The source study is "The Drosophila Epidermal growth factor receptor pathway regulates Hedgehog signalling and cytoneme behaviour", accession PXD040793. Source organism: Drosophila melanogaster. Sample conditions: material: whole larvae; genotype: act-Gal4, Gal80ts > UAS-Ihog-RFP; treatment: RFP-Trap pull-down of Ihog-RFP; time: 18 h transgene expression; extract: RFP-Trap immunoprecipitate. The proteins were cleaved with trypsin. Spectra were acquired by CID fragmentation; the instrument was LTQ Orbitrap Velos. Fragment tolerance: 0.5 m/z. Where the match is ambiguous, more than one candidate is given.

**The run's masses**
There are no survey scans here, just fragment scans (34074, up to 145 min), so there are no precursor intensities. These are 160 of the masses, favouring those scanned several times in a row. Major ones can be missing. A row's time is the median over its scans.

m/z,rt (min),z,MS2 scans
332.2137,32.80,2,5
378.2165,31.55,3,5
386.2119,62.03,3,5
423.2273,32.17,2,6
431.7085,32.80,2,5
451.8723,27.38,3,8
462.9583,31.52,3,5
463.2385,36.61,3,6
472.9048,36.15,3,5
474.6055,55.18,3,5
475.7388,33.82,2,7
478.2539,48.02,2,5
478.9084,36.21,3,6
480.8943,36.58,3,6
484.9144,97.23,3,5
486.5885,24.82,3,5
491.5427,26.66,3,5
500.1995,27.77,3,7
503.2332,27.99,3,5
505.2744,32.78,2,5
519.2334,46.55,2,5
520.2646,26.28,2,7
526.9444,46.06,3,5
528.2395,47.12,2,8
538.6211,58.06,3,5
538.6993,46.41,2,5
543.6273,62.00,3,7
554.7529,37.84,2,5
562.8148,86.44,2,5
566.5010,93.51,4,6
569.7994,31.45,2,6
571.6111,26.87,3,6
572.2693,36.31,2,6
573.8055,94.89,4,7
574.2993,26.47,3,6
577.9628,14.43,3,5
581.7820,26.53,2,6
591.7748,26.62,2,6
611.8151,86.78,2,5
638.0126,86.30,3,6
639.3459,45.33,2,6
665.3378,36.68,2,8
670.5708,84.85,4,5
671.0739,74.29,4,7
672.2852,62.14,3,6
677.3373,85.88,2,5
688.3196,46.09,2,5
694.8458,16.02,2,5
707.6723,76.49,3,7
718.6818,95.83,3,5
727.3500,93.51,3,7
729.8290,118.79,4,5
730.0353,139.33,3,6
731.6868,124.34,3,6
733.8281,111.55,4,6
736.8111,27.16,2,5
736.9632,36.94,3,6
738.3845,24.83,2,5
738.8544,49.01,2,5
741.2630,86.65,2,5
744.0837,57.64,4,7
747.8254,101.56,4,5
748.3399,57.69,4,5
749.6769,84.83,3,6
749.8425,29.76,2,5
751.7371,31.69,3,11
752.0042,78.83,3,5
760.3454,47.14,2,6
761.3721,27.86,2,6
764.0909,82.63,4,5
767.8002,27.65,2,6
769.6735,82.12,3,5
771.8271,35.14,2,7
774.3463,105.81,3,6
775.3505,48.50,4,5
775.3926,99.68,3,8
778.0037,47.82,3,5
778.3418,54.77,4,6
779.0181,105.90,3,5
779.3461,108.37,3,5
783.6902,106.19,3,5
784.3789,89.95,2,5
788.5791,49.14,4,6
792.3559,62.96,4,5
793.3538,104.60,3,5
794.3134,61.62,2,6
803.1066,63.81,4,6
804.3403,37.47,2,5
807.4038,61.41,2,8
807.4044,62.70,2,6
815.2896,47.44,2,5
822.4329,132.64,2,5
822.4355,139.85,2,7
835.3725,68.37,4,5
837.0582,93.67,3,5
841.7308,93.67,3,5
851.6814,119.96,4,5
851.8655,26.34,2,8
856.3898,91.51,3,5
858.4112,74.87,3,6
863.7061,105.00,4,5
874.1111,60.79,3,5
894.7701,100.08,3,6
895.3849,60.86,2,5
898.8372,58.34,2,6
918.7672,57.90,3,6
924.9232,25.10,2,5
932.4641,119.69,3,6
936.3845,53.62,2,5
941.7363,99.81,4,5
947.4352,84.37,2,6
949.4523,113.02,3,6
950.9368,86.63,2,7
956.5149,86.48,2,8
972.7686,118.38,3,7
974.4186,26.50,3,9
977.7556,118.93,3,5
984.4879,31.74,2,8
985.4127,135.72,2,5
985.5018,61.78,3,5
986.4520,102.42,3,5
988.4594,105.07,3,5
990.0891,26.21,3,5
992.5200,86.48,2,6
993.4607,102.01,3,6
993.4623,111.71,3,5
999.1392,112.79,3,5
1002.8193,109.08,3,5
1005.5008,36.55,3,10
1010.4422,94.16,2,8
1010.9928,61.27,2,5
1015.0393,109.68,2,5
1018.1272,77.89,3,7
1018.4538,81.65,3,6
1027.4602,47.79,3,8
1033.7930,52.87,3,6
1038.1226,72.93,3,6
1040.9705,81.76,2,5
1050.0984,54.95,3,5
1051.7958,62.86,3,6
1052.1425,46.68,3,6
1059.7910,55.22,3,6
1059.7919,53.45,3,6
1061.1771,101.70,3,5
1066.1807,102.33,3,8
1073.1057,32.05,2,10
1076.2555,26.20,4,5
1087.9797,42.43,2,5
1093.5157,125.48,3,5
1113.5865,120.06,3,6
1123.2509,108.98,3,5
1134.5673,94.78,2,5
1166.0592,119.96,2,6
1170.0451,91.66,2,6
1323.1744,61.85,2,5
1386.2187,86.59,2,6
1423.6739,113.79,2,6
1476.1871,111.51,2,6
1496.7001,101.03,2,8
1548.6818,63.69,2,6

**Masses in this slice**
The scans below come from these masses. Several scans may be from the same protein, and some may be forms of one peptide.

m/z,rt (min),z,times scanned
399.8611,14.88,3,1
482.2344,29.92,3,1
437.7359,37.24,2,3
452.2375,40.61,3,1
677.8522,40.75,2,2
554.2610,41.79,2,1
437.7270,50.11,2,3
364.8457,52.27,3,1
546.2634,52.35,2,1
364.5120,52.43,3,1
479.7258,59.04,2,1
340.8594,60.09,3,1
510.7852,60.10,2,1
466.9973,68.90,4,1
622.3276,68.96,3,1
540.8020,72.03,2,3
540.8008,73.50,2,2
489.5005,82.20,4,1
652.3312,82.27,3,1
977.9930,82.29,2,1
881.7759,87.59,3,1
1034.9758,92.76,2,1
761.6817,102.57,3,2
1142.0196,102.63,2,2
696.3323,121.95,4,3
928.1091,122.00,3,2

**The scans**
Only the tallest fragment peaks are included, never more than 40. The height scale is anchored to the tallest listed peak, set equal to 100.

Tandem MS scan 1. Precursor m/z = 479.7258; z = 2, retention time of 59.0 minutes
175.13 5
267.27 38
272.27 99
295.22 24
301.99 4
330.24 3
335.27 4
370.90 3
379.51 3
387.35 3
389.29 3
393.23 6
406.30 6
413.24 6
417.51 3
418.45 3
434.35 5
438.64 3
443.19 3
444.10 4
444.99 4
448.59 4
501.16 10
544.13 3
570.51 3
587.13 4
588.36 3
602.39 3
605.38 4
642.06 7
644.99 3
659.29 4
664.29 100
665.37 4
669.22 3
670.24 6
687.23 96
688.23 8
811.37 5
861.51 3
Assignments:
ion	m/z
y1	175.13
a2	267.27
y2	272.27
b2	295.22
y6^2+	406.30
y4	501.16
a5	659.29
y5	664.29
y5 iso1	665.37
b5-18	669.22
b5-17	670.24
b5	687.23
b5 iso1	688.23
y6	811.37
Assignment: FFYNDPR [near certain]
Protein: Protein deacetylase HDAC6 (HDAC6, M9PJN5)

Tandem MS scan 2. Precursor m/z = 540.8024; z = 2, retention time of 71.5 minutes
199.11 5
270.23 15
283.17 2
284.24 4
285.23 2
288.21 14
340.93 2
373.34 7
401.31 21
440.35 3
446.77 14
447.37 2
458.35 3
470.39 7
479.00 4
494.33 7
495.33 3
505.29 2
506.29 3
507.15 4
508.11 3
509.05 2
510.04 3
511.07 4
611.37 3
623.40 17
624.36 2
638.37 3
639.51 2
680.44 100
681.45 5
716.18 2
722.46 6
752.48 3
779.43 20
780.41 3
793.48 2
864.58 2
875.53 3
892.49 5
Assignments:
ion	m/z
b2-18	199.11
b3-18	270.23
b3	288.21
y6^2+	340.93
b4	401.31
y4	470.39
b6	611.37
y6	680.44
y6 iso1	681.45
y7	793.48
y8	864.58
Assignment: DTAIPLPPEK [near certain]
Protein: Protein deacetylase HDAC6 (HDAC6, M9PJN5)

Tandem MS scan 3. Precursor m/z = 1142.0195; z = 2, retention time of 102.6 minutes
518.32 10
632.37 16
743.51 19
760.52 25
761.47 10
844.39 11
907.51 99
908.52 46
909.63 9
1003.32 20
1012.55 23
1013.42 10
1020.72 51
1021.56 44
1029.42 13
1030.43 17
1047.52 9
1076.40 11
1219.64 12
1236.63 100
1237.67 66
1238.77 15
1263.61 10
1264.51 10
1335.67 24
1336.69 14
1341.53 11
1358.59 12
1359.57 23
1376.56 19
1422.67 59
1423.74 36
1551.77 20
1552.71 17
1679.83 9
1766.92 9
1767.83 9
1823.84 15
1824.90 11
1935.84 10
Assignments:
ion	m/z
y5	518.32
y6	632.37
y7	760.52
y7 iso1	761.47
b8-17	844.39
y8	907.51
y8 iso1	908.52
y9 or y19^2+	1020.72
b10-18	1029.42
b10-17	1030.43
b10	1047.52
y11-17	1219.64
y11	1236.63
y11 iso1	1237.67
b12	1263.61
y12	1335.67
y12 iso1	1336.69
b13-18	1358.59
b13-17	1359.57
b13	1376.56
y13	1422.67
y13 iso1	1423.74
y14	1551.77
y14 iso1	1552.71
y15	1679.83
y16	1766.92
y16 iso1	1767.83
y17	1823.84
y17 iso1	1824.90
b18	1935.84
Assignment: NQGC(+57.02)GSQESVTDIFQNAVNSK [near certain]
Protein: Protein deacetylase HDAC6 (HDAC6, M9PJN5)

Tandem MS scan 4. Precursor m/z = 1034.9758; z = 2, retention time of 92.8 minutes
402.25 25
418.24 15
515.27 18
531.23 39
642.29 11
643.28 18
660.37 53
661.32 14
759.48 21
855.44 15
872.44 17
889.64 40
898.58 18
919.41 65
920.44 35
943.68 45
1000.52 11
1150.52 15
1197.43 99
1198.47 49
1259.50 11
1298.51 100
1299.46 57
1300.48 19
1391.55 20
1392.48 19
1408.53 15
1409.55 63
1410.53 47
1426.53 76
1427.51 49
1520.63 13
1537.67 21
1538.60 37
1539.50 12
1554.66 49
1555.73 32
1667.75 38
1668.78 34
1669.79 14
Assignments:
ion	m/z
b3	402.25
y3	418.24
b4	515.27
y4	531.23
y5-18	642.29
b5	643.28
y5	660.37
y5 iso1	661.32
y6	759.48
b7-17	855.44
b7	872.44
y14^2+	898.58
y7	919.41
y7 iso1	920.44
b9	1150.52
y9	1197.43
y9 iso1	1198.47
y10	1298.51
y10 iso1	1299.46
b11-18	1391.55
b11-18 iso1	1392.48
y11-18	1408.53
b11	1409.55
b11 iso1	1410.53
y11	1426.53
y11 iso1	1427.51
b12-18	1520.63
y12-17	1537.67
b12	1538.60
b12 iso1	1539.50
y12	1554.66
y12 iso1	1555.73
y13	1667.75
y13 iso1	1668.78
Assignment: C(+57.02)LQLQQTYDC(+57.02)VELQDR [near certain]
Protein: Protein deacetylase HDAC6 (HDAC6, M9PJN5)

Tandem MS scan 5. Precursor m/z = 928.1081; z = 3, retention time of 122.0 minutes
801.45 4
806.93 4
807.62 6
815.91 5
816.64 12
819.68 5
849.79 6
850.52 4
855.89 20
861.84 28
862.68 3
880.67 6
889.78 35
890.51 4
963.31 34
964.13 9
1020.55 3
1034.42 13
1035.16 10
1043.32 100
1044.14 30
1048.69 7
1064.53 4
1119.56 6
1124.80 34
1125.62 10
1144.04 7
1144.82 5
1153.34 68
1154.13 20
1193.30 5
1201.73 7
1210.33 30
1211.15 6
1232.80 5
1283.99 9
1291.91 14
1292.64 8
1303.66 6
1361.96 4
Assignments:
ion	m/z
y15^2+	815.91
y16^2+	889.78
y17^2+	963.31
y18-18^2+ or y18-17^2+	1034.42
y18^2+	1043.32
y9	1048.69
y10	1119.56
y19^2+	1124.80
y20^2+	1153.34
y21^2+	1210.33
y11	1232.80
y22^2+	1291.91
y12	1303.66
Assignment: AEYNGYC(+57.02)FFNNVALATQHALDVHK [near certain]
Protein: Protein deacetylase HDAC6 (HDAC6, M9PJN5)

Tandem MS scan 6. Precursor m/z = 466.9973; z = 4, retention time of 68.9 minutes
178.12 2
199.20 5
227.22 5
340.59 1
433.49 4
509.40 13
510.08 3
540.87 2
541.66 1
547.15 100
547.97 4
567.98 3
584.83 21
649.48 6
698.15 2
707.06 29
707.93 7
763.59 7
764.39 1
Assignments:
ion	m/z
a2	199.20
b2	227.22
y11^3+	433.49
y13^3+	509.40
y14^3+	547.15
y10^2+	567.98
y15^3+	584.83
y11^2+	649.48
y12^2+	707.06
y13^2+	763.59
Assignment: ILIIDYDVHHGQGTQR [very likely]
Protein: Protein deacetylase HDAC6 (HDAC6, M9PJN5)

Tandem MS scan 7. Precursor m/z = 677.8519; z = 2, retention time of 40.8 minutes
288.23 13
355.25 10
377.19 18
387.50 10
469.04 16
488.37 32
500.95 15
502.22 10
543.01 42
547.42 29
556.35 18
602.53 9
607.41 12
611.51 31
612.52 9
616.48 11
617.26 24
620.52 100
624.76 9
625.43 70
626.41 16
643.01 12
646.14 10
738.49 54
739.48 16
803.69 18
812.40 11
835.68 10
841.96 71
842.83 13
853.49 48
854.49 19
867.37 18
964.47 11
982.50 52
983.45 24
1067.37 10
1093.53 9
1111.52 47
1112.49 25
Assignments:
ion	m/z
y2	288.23
b3-18	355.25
y4	488.37
b4	502.22
y9-18^2+	547.42
y9^2+	556.35
y5-18	607.41
y10-18^2+	611.51
b5	617.26
y10^2+	620.52
y5	625.43
y5 iso1	626.41
y6	738.49
y6 iso1	739.48
y7	853.49
y7 iso1	854.49
b7	867.37
y8	982.50
y8 iso1	983.45
b9	1067.37
y9	1111.52
y9 iso1	1112.49
Assignment: DKEEDLHTVLR [near certain]
Protein: Protein deacetylase HDAC6 (HDAC6, M9PJN5)

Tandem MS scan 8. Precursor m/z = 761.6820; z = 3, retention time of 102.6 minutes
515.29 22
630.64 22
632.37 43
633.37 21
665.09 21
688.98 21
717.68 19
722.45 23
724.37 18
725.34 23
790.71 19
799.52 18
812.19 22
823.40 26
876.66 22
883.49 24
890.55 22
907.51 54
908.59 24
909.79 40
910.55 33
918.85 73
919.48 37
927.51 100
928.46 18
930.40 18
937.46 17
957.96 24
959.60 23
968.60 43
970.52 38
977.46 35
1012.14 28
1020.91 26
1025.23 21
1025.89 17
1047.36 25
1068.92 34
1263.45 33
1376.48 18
Same neutral mass as scan 3, in a different charge state and at about the same time. The peaks in common include scan 3's b10, b12, b13, y6 and y8.
Assignments:
ion	m/z
b10-18^2+	515.29
y6	632.37
y6 iso1	633.37
b13^2+	688.98
b16^2+	883.49
y8-17	890.55
y8	907.51
y8 iso1	908.59
b17-18^2+	909.79
b17^2+	918.85
b9-18	930.40
b18-18^2+	959.60
b18^2+	968.60
y19-18^2+	1012.14
y19^2+	1020.91
b19^2+	1025.89
b10	1047.36
b20^2+	1068.92
b12	1263.45
b13	1376.48
Assignment: NQGC(+57.02)GSQESVTDIFQNAVNSK [very likely]
Protein: Protein deacetylase HDAC6 (HDAC6, M9PJN5)

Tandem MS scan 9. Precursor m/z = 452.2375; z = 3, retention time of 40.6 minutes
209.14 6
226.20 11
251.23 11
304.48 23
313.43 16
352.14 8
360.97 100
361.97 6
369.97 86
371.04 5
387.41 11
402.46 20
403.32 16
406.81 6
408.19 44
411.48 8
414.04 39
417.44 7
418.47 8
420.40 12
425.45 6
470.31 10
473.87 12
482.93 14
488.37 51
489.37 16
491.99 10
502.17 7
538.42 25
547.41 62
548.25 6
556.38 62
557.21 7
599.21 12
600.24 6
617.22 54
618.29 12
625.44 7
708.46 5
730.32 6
Same neutral mass as scan 7, in a different charge state and at about the same time. Recurring here: that scan's b4, b5, y4, y5 and y9^2+.
Assignments:
ion	m/z
b2-18	226.20
y5^2+	313.43
y6^2+	369.97
y3	387.41
y10^3+	414.04
y7-18^2+	418.47
y4-18	470.31
y8-18^2+	482.93
y4	488.37
y4 iso1	489.37
y8^2+	491.99
b4	502.17
y9^2+	556.38
b5-18	599.21
b5	617.22
b5 iso1	618.29
y5	625.44
b6	730.32
Assignment: DKEEDLHTVLR [near certain]
Protein: Protein deacetylase HDAC6 (HDAC6, M9PJN5)

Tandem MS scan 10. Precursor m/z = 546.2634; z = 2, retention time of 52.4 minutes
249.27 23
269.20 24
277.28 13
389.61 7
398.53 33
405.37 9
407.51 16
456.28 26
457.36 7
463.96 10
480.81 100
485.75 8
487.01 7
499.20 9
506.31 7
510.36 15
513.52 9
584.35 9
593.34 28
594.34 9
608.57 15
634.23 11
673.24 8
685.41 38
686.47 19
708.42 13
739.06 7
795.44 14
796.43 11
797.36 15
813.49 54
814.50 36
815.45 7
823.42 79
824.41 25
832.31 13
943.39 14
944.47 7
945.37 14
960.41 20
Assignments:
ion	m/z
b2	269.20
y8^2+	480.81
b4	499.20
y5	593.34
y5 iso1	594.34
a5	634.23
y6	708.42
y7	823.42
y7 iso1	824.41
b7	832.31
y8-17	943.39
y8-17 iso1	944.47
b8	945.37
y8	960.41
Assignment: MHDDYGLLK [near certain]
Protein: Protein deacetylase HDAC6 (HDAC6, M9PJN5)

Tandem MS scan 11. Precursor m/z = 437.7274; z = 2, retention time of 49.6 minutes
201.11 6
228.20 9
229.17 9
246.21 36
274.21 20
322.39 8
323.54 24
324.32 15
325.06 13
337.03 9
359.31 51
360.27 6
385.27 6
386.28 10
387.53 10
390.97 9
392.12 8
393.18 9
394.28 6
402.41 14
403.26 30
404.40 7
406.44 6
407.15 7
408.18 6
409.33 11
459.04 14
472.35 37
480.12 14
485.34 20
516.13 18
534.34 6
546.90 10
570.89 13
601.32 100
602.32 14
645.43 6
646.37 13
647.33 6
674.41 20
Assignments:
ion	m/z
a2	246.21
b2	274.21
y3	359.31
y3 iso1	360.27
b3-18	385.27
b3	403.26
b3 iso1	404.40
y4	472.35
y5	601.32
y5 iso1	602.32
Assignment: C(+57.02)LELPSR [very likely]
Protein: Protein deacetylase HDAC6 (HDAC6, M9PJN5)

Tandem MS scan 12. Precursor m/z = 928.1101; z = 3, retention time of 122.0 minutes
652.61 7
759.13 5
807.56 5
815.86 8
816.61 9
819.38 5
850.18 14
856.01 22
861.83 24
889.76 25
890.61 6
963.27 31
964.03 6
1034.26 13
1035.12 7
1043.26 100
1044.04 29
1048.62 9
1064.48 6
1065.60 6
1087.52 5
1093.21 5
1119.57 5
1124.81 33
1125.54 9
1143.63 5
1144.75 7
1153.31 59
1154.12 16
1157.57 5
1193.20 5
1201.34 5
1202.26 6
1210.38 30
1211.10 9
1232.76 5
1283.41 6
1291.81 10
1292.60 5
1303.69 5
The same precursor as scan 5 and at about the same time. Shared peaks include that scan's y15^2+, y16^2+, y17^2+, y18^2+, y19^2+, y20^2+, y21^2+ and y22^2+.
Assignments:
ion	m/z
y12^2+	652.61
y14^2+	759.13
y15^2+	815.86
y7	819.38
y22^3+	861.83
y16^2+	889.76
y17^2+	963.27
y18-18^2+	1034.26
y18^2+	1043.26
y9	1048.62
y10	1119.57
y19^2+	1124.81
y20^2+	1153.31
y21^2+	1210.38
y11	1232.76
y22^2+	1291.81
y12	1303.69
Assignment: AEYNGYC(+57.02)FFNNVALATQHALDVHK [near certain]
Protein: Protein deacetylase HDAC6 (HDAC6, M9PJN5)

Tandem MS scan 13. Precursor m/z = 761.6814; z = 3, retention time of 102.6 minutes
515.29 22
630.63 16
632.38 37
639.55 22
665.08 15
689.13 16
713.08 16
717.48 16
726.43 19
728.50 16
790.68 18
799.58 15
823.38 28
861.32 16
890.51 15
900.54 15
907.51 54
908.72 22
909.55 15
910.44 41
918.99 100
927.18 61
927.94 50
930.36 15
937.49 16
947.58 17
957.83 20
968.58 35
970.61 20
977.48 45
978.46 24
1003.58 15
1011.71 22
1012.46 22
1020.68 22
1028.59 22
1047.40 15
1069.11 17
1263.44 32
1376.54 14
The same precursor as scan 8 and at about the same time. Shared peaks include scan 8's b12, b13, b13^2+, b17^2+, b18^2+, b20^2+, y6 and y8.
Assignments:
ion	m/z
b10-18^2+	515.29
y6	632.38
b13^2+	689.13
b8	861.32
y8-17	890.51
y8	907.51
b17^2+	918.99
b9-18	930.36
b18^2+	968.58
y9-17	1003.58
y9	1020.68
b10	1047.40
b20^2+	1069.11
b12	1263.44
b13	1376.54
Assignment: NQGC(+57.02)GSQESVTDIFQNAVNSK [very likely]
Protein: Protein deacetylase HDAC6 (HDAC6, M9PJN5)

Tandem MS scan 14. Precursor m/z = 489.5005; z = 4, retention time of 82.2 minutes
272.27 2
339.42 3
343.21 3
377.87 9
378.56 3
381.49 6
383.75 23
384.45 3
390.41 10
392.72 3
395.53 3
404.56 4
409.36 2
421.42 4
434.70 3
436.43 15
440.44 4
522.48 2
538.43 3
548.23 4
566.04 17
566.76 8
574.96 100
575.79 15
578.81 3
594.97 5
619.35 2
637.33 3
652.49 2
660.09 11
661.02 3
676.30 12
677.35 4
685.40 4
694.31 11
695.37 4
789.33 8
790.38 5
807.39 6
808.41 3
Assignments:
ion	m/z
y2	272.27
y9-18^3+ or y9-17^3+	377.87
y9^3+	383.75
y3	409.36
y7^2+	436.43
b5-18	548.23
y9^2+	574.96
b6-18	619.35
b6	637.33
y11^2+	660.09
b7-18	676.30
b7-18 iso1	677.35
y5	685.40
b7	694.31
b8	807.39
b8 iso1	808.41
Assignment: ELHDAAGIYNSVYLHPR [near certain]
Protein: Protein deacetylase HDAC6 (HDAC6, M9PJN5)

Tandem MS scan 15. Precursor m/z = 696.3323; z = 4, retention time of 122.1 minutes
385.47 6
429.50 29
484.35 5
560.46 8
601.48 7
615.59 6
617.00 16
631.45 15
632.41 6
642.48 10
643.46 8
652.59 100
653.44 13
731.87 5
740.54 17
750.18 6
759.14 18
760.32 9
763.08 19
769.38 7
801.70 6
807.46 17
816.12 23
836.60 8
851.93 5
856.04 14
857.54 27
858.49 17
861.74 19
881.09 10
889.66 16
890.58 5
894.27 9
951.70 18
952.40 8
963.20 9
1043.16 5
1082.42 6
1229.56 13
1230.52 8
Same neutral mass as scan 5, at another charge and at about the same time. Shared peaks include scan 5's y15^2+, y16^2+, y17^2+ and y18^2+.
Assignments:
ion	m/z
y10^2+	560.46
y11^2+	617.00
y17^3+	642.48
y12^2+	652.59
b12^2+	740.54
y14^2+	759.14
y20^3+	769.38
y15^2+	816.12
y22^3+	861.74
y16^2+	889.66
y17^2+	963.20
y18^2+	1043.16
Assignment: AEYNGYC(+57.02)FFNNVALATQHALDVHK [near certain]
Protein: Protein deacetylase HDAC6 (HDAC6, M9PJN5)

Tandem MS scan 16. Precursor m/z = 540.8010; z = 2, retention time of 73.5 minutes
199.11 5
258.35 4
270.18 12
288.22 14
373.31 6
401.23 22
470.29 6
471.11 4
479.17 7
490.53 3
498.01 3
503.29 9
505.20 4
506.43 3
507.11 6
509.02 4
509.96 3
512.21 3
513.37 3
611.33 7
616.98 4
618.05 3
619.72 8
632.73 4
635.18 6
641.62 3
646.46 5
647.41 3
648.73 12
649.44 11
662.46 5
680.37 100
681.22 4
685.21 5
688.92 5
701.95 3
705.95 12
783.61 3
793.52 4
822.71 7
The same precursor as scan 2, but 2 min later. The peaks in common include that scan's b3, b4, b6, y4, y6 and y7.
Assignments:
ion	m/z
b2-18	199.11
b3-18	270.18
b3	288.22
b4	401.23
y4	470.29
b6	611.33
y6-18	662.46
y6	680.37
y6 iso1	681.22
y7	793.52
Assignment: DTAIPLPPEK [near certain]
Protein: Protein deacetylase HDAC6 (HDAC6, M9PJN5)

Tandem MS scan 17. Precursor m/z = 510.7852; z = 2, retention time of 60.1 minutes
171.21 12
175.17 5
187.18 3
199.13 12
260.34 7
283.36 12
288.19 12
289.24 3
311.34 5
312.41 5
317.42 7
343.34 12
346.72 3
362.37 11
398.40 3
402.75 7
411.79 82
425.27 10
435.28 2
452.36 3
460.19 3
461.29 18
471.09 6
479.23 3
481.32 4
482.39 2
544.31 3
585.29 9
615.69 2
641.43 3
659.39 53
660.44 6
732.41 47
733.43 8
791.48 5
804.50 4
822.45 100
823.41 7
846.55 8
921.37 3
Assignments:
ion	m/z
a2	171.21
y1	175.17
b2	199.13
b3	362.37
y6^2+	411.79
y3	425.27
y7^2+	461.29
a4	481.32
y5-18	641.43
y5	659.39
y5 iso1	660.44
y6-18	804.50
y6	822.45
y6 iso1	823.41
b7	846.55
Assignment: VVYFSIHR [near certain]
Protein: Protein deacetylase HDAC6 (HDAC6, M9PJN5)

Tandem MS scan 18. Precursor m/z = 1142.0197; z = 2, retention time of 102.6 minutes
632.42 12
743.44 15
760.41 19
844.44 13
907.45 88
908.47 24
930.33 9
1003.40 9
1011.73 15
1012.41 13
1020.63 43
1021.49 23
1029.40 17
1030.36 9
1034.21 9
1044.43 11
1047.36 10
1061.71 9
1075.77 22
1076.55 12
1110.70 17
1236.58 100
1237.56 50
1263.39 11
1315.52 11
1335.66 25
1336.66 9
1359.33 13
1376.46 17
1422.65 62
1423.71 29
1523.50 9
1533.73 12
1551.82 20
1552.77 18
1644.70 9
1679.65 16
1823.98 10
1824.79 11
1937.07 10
Same precursor as scan 3 and at about the same time. Recurring here: scan 3's y7, y8, y11, y12, y13, y14, y15 and y17.
Assignments:
ion	m/z
y6	632.42
y7-17	743.44
y7	760.41
b8-17	844.44
y8	907.45
y8 iso1	908.47
b9-18	930.33
y9-17	1003.40
y9	1020.63
y9 iso1	1021.49
b10-18	1029.40
b10	1047.36
y11	1236.58
y11 iso1	1237.56
b12	1263.39
y12	1335.66
y12 iso1	1336.66
b13	1376.46
y13	1422.65
y13 iso1	1423.71
b14	1523.50
y14-18	1533.73
y14	1551.82
y14 iso1	1552.77
y15	1679.65
y17	1823.98
y17 iso1	1824.79
Assignment: NQGC(+57.02)GSQESVTDIFQNAVNSK [near certain]
Protein: Protein deacetylase HDAC6 (HDAC6, M9PJN5)

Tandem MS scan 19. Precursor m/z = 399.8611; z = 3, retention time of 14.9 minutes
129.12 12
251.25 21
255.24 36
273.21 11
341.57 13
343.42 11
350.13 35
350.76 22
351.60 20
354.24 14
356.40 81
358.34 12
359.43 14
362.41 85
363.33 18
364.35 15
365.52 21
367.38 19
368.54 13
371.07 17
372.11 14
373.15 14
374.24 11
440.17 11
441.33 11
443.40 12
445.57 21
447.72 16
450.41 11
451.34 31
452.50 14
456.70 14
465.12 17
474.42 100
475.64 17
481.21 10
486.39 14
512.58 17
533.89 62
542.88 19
Assignments:
ion	m/z
b2	251.25
y5^2+	359.43
y8^3+	362.41
b7^2+	447.72
y3	451.34
y7^2+	474.42
b4	481.21
b8^2+	512.58
y8^2+	542.88
Assignment: LHTEEHFER [very likely]
Protein: Protein deacetylase HDAC6 (HDAC6, M9PJN5)

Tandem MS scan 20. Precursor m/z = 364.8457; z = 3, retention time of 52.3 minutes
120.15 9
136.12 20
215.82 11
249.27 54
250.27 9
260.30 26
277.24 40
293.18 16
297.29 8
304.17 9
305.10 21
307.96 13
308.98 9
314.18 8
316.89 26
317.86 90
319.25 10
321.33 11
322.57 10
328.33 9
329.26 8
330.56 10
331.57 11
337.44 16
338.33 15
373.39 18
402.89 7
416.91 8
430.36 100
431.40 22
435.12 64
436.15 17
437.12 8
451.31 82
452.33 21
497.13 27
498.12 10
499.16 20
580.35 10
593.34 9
Assignments:
ion	m/z
imm. Y	136.12
y4^2+	215.82
y2	260.30
y5^2+	297.29
y3	373.39
b7^2+	416.91
y4	430.36
y4 iso1	431.40
b4	499.16
y5	593.34
Assignment: MHDDYGLLK at M+1 [very likely]
Protein: Protein deacetylase HDAC6 (HDAC6, M9PJN5)

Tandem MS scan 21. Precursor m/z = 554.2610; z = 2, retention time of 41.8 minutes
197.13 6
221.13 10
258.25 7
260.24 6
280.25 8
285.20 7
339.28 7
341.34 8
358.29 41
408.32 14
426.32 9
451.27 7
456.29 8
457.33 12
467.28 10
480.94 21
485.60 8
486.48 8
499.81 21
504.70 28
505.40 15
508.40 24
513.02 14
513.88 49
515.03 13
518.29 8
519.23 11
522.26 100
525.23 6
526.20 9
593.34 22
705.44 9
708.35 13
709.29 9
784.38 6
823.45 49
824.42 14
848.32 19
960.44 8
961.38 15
Compared with scan 10, the neutral mass is about 16.00 Da heavier. The peaks in common include that scan's y5, y6, y7, y8 and y8^2+. Shifted by that mass: that scan's b2 to 285.20, b7 to 848.32, b8 to 961.38.
Assignments:
ion	m/z
b4^2+	258.25
y2	260.24
b2	285.20
y8^2+	480.94
y5	593.34
y6	708.35
y7	823.45
y7 iso1	824.42
b7	848.32
y8	960.44
b8	961.38
Assignment: M(+15.99)HDDYGLLK [near certain]
Protein: Protein deacetylase HDAC6 (HDAC6, M9PJN5)

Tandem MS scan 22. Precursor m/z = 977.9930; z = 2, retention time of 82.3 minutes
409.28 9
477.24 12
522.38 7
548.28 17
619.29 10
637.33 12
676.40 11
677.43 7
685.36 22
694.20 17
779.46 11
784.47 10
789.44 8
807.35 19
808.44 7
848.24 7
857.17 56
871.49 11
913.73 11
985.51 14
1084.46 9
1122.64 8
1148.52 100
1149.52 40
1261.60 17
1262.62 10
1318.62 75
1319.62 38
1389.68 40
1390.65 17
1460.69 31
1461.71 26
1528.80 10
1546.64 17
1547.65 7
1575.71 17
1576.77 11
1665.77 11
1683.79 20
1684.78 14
Same neutral mass as scan 14, at another charge and at about the same time. The peaks in common include scan 14's b6, b7, b8, y3 and y5.
Assignments:
ion	m/z
y3	409.28
b4-18	477.24
y4	522.38
b5-18	548.28
b6-18	619.29
b6	637.33
y5	685.36
b7	694.20
y6	784.47
b8-18	789.44
b8	807.35
b8 iso1	808.44
y15^2+	857.17
y7	871.49
y16^2+	913.73
y8	985.51
b10	1084.46
y9	1148.52
y9 iso1	1149.52
y10	1261.60
y10 iso1	1262.62
y11	1318.62
y11 iso1	1319.62
y12	1389.68
y12 iso1	1390.65
y13	1460.69
y13 iso1	1461.71
b14-18	1528.80
b14	1546.64
b14 iso1	1547.65
y14	1575.71
y14 iso1	1576.77
b15-18	1665.77
b15	1683.79
b15 iso1	1684.78
Assignment: ELHDAAGIYNSVYLHPR [near certain]
Protein: Protein deacetylase HDAC6 (HDAC6, M9PJN5)

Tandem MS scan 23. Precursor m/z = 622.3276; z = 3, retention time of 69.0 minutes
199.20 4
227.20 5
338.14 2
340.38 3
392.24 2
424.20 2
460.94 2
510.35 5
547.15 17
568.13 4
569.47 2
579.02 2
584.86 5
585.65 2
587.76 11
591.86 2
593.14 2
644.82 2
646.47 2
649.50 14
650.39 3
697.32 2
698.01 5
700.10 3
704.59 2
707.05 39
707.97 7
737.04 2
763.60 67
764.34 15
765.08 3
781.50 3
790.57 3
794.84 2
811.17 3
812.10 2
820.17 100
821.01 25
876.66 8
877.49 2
The same neutral mass as scan 6, in a different charge state and at about the same time. Shared peaks include scan 6's b2, y11^2+, y12^2+, y13^2+ and y14^3+.
Assignments:
ion	m/z
a2	199.20
b2	227.20
b3	340.38
y9^2+	510.35
y14^3+	547.15
y6	646.47
y11^2+	649.50
y12^2+	707.05
y13^2+	763.60
y14^2+	820.17
y15^2+	876.66
Assignment: ILIIDYDVHHGQGTQR [near certain]
Protein: Protein deacetylase HDAC6 (HDAC6, M9PJN5)

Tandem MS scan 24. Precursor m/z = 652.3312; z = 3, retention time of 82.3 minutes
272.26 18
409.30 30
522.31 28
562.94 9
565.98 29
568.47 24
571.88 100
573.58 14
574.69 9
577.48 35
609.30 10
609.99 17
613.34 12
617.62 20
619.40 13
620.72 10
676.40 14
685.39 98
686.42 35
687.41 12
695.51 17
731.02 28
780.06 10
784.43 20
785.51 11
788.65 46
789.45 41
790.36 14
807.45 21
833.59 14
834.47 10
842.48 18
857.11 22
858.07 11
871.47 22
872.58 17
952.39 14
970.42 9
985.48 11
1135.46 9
Same neutral mass as scan 22, in a different charge state and at about the same time. Shared peaks include that scan's b8, y3, y4, y5, y6, y7, y8 and y15^2+.
Assignments:
ion	m/z
y2	272.26
y3	409.30
y4	522.31
y15^3+	571.88
b11-18^2+	577.48
a6 or y16^3+	609.30
b7-18	676.40
y5	685.39
y5 iso1	686.42
y12^2+	695.51
y13^2+	731.02
y6	784.43
y6 iso1	785.51
y14^2+	788.65
b8	807.45
b15-18^2+	833.59
b15^2+	842.48
y15^2+	857.11
y7	871.47
b9	970.42
y8	985.48
Assignment: ELHDAAGIYNSVYLHPR [near certain]
Protein: Protein deacetylase HDAC6 (HDAC6, M9PJN5)

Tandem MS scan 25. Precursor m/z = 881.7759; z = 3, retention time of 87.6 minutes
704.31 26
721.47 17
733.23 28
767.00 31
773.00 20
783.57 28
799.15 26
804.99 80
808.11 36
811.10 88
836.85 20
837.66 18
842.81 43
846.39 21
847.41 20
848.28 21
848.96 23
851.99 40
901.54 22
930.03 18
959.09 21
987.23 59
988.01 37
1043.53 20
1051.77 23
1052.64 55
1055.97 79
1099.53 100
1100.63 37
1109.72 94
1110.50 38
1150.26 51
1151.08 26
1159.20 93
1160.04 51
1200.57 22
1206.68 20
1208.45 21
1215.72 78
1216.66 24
Assignments:
ion	m/z
y6-17	704.31
y6	721.47
y14^2+	783.57
y21^3+	811.10
b15^2+	836.85
y15^2+	851.99
y16^2+	901.54
y17^2+	959.09
y9	1099.53
y9 iso1	1100.63
y19^2+	1109.72
y20^2+	1159.20
y10	1200.57
y21-18^2+	1206.68
y21^2+	1215.72
Assignment: VLIVDWDVHHGNGTQHIFESNPK at M+1 [near certain]
Protein: Protein deacetylase HDAC6 (HDAC6, M9PJN5)

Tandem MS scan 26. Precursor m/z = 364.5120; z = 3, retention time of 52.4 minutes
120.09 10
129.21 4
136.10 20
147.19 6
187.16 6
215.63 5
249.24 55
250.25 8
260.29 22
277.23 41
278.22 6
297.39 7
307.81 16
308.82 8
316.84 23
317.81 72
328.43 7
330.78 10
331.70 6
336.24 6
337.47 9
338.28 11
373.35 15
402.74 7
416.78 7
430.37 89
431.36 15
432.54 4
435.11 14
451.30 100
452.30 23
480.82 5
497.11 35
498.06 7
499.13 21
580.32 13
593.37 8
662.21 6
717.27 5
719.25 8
Same neutral mass as scan 10, in a different charge state and at about the same time. Shared peaks include that scan's b4, y5 and y8^2+.
Assignments:
ion	m/z
y1-18	129.21
imm. Y	136.10
y1	147.19
y3^2+	187.16
y4^2+	215.63
y2	260.29
y5^2+	297.39
y3	373.35
b7^2+	416.78
y4	430.37
y4 iso1	431.36
y8^2+	480.82
b4	499.13
y5	593.37
b5	662.21
b6	719.25
Assignment: MHDDYGLLK [near certain]
Protein: Protein deacetylase HDAC6 (HDAC6, M9PJN5)

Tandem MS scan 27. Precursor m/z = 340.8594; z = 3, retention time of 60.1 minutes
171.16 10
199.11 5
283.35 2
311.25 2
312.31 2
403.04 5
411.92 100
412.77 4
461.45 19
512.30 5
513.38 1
Same neutral mass as scan 17, in a different charge state and at about the same time. The peaks in common include scan 17's b2, y6^2+ and y7^2+.
Assignments:
ion	m/z
a2	171.16
b2	199.11
y6^2+	411.92
y7^2+	461.45
y4	512.30
y4 iso1	513.38
Assignment: VVYFSIHR [near certain]
Protein: Protein deacetylase HDAC6 (HDAC6, M9PJN5)

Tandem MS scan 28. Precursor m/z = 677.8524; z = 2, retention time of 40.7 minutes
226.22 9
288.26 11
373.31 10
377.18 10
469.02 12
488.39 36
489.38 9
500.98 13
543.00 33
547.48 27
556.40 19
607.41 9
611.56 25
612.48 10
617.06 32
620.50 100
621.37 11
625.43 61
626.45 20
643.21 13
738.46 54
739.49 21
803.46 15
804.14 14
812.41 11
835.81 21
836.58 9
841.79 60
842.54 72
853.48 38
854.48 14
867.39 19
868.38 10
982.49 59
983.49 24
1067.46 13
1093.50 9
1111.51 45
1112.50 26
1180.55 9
Same neutral mass as scan 9, at another charge and at about the same time. Shared peaks include that scan's y4, y5 and y9^2+.
Assignments:
ion	m/z
b2-18	226.22
y2	288.26
b3	373.31
y4	488.39
y4 iso1	489.38
y9-18^2+	547.48
y9^2+	556.40
y5-18	607.41
y10^2+	620.50
y5	625.43
y5 iso1	626.45
y6	738.46
y6 iso1	739.49
y7	853.48
y7 iso1	854.48
b7	867.39
b7 iso1	868.38
y8	982.49
y8 iso1	983.49
b9	1067.46
y9-18	1093.50
y9	1111.51
y9 iso1	1112.50
b10	1180.55
Assignment: DKEEDLHTVLR [near certain]
Protein: Protein deacetylase HDAC6 (HDAC6, M9PJN5)

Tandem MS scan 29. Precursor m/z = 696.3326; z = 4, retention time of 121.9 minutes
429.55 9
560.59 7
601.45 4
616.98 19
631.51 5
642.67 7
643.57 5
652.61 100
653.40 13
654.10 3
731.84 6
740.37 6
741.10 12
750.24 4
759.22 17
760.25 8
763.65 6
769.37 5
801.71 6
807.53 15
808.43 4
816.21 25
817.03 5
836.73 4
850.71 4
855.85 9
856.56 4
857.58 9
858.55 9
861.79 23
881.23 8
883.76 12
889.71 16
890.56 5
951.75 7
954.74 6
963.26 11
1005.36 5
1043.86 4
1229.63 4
Same neutral mass as scan 5, at another charge and at about the same time. Recurring here: that scan's y15^2+, y16^2+ and y17^2+.
Assignments:
ion	m/z
y11^2+	616.98
y12^2+	652.61
b12^2+	740.37
y14^2+	759.22
y15^2+	816.21
b7	858.55
y22^3+	861.79
y16^2+	889.71
y17^2+	963.26
b8	1005.36
Assignment: AEYNGYC(+57.02)FFNNVALATQHALDVHK [very likely]
Protein: Protein deacetylase HDAC6 (HDAC6, M9PJN5)

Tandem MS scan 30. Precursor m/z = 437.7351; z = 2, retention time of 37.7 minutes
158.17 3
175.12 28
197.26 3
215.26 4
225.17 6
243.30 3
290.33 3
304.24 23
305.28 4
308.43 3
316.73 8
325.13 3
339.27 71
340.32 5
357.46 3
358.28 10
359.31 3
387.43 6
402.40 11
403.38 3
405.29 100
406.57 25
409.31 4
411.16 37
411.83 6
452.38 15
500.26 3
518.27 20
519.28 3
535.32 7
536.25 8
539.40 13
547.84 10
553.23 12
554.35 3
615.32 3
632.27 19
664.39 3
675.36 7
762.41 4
Assignments:
ion	m/z
y1-17	158.17
y1	175.12
a2	215.26
b2-18	225.17
b2	243.30
y2	304.24
y5^2+	316.73
b3-18	339.27
y3	405.29
b4-18	452.38
y4-18	500.26
y4	518.27
y4 iso1	519.28
b5-18	553.23
y5-17	615.32
y5	632.27
Assignment: ELNLTER [near certain]
Protein: Protein deacetylase HDAC6 (HDAC6, M9PJN5)

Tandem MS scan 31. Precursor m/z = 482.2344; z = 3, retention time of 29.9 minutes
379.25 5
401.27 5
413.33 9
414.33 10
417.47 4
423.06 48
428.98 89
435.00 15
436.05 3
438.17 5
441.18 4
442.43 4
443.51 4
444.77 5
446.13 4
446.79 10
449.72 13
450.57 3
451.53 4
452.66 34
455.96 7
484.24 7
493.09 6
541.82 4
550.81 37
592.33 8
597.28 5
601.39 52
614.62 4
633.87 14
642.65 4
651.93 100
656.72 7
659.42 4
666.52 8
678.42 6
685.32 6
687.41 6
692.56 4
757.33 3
Assignments:
ion	m/z
y6^2+	379.25
y3	413.33
y7^2+	428.98
y11^3+	435.00
y9^2+	550.81
y5	597.28
y10^2+	601.39
y11^2+	651.93
y12^2+	687.41
y6	757.33
Assignment: AATTDEVC(+57.02)LAHTR [near certain]
Protein: Protein deacetylase HDAC6 (HDAC6, M9PJN5)

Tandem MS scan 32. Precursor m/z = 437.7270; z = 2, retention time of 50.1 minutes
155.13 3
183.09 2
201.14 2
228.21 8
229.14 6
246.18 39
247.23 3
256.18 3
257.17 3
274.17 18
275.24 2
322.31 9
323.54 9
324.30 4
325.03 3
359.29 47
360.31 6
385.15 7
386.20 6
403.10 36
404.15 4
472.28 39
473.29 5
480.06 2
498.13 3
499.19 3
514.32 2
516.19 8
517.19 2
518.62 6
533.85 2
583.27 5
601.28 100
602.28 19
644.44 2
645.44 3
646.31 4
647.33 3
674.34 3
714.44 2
The same precursor as scan 11. The peaks in common include that scan's b2, b3, y3, y4 and y5.
Assignments:
ion	m/z
a2	246.18
b2-18	256.18
b2	274.17
y3	359.29
y3 iso1	360.31
b3-18	385.15
b3	403.10
b3 iso1	404.15
y4	472.28
y4 iso1	473.29
b4-18	498.13
b4	516.19
b4 iso1	517.19
y5-18	583.27
y5	601.28
y5 iso1	602.28
y6	714.44
Assignment: C(+57.02)LELPSR [near certain]
Protein: Protein deacetylase HDAC6 (HDAC6, M9PJN5)

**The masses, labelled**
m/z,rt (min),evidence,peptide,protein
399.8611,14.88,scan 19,LHTEEHFER,HDAC6
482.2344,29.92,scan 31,AATTDEVC(+57.02)LAHTR,HDAC6
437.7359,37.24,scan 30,ELNLTER,HDAC6
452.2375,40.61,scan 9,DKEEDLHTVLR,HDAC6
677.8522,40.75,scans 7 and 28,DKEEDLHTVLR,HDAC6
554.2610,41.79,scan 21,M(+15.99)HDDYGLLK,HDAC6
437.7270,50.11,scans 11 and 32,C(+57.02)LELPSR,HDAC6
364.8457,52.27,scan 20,MHDDYGLLK at M+1,HDAC6
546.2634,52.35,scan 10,MHDDYGLLK,HDAC6
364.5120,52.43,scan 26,MHDDYGLLK,HDAC6
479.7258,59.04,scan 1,FFYNDPR,HDAC6
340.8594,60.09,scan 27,VVYFSIHR,HDAC6
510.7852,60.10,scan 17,VVYFSIHR,HDAC6
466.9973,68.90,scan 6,ILIIDYDVHHGQGTQR,HDAC6
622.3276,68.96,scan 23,ILIIDYDVHHGQGTQR,HDAC6
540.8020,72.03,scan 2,DTAIPLPPEK,HDAC6
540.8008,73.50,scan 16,DTAIPLPPEK,HDAC6
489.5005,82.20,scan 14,ELHDAAGIYNSVYLHPR,HDAC6
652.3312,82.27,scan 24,ELHDAAGIYNSVYLHPR,HDAC6
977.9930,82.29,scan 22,ELHDAAGIYNSVYLHPR,HDAC6
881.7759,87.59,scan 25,VLIVDWDVHHGNGTQHIFESNPK at M+1,HDAC6
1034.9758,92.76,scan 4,C(+57.02)LQLQQTYDC(+57.02)VELQDR,HDAC6
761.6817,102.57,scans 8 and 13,NQGC(+57.02)GSQESVTDIFQNAVNSK,HDAC6
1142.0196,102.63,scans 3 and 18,NQGC(+57.02)GSQESVTDIFQNAVNSK,HDAC6
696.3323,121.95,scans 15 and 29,AEYNGYC(+57.02)FFNNVALATQHALDVHK,HDAC6
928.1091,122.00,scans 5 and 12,AEYNGYC(+57.02)FFNNVALATQHALDVHK,HDAC6

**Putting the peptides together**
- Scans 1, 2, 3, 4, 5, 6, 7, 8, 9, 10, 11, 12, 13, 14, 15, 16, 17, 18, 19, 20, 21, 22, 23, 24, 25, 26, 27, 28, 29, 30, 31 and 32: 15 peptides of Protein deacetylase HDAC6 (HDAC6, M9PJN5). These scans cover residues 79-99, 141-154, 164-172, 241-264, 268-298, 459-485, 501-510, 566-574, 583-595, 611-627 and 695-717 of its 1179 residues.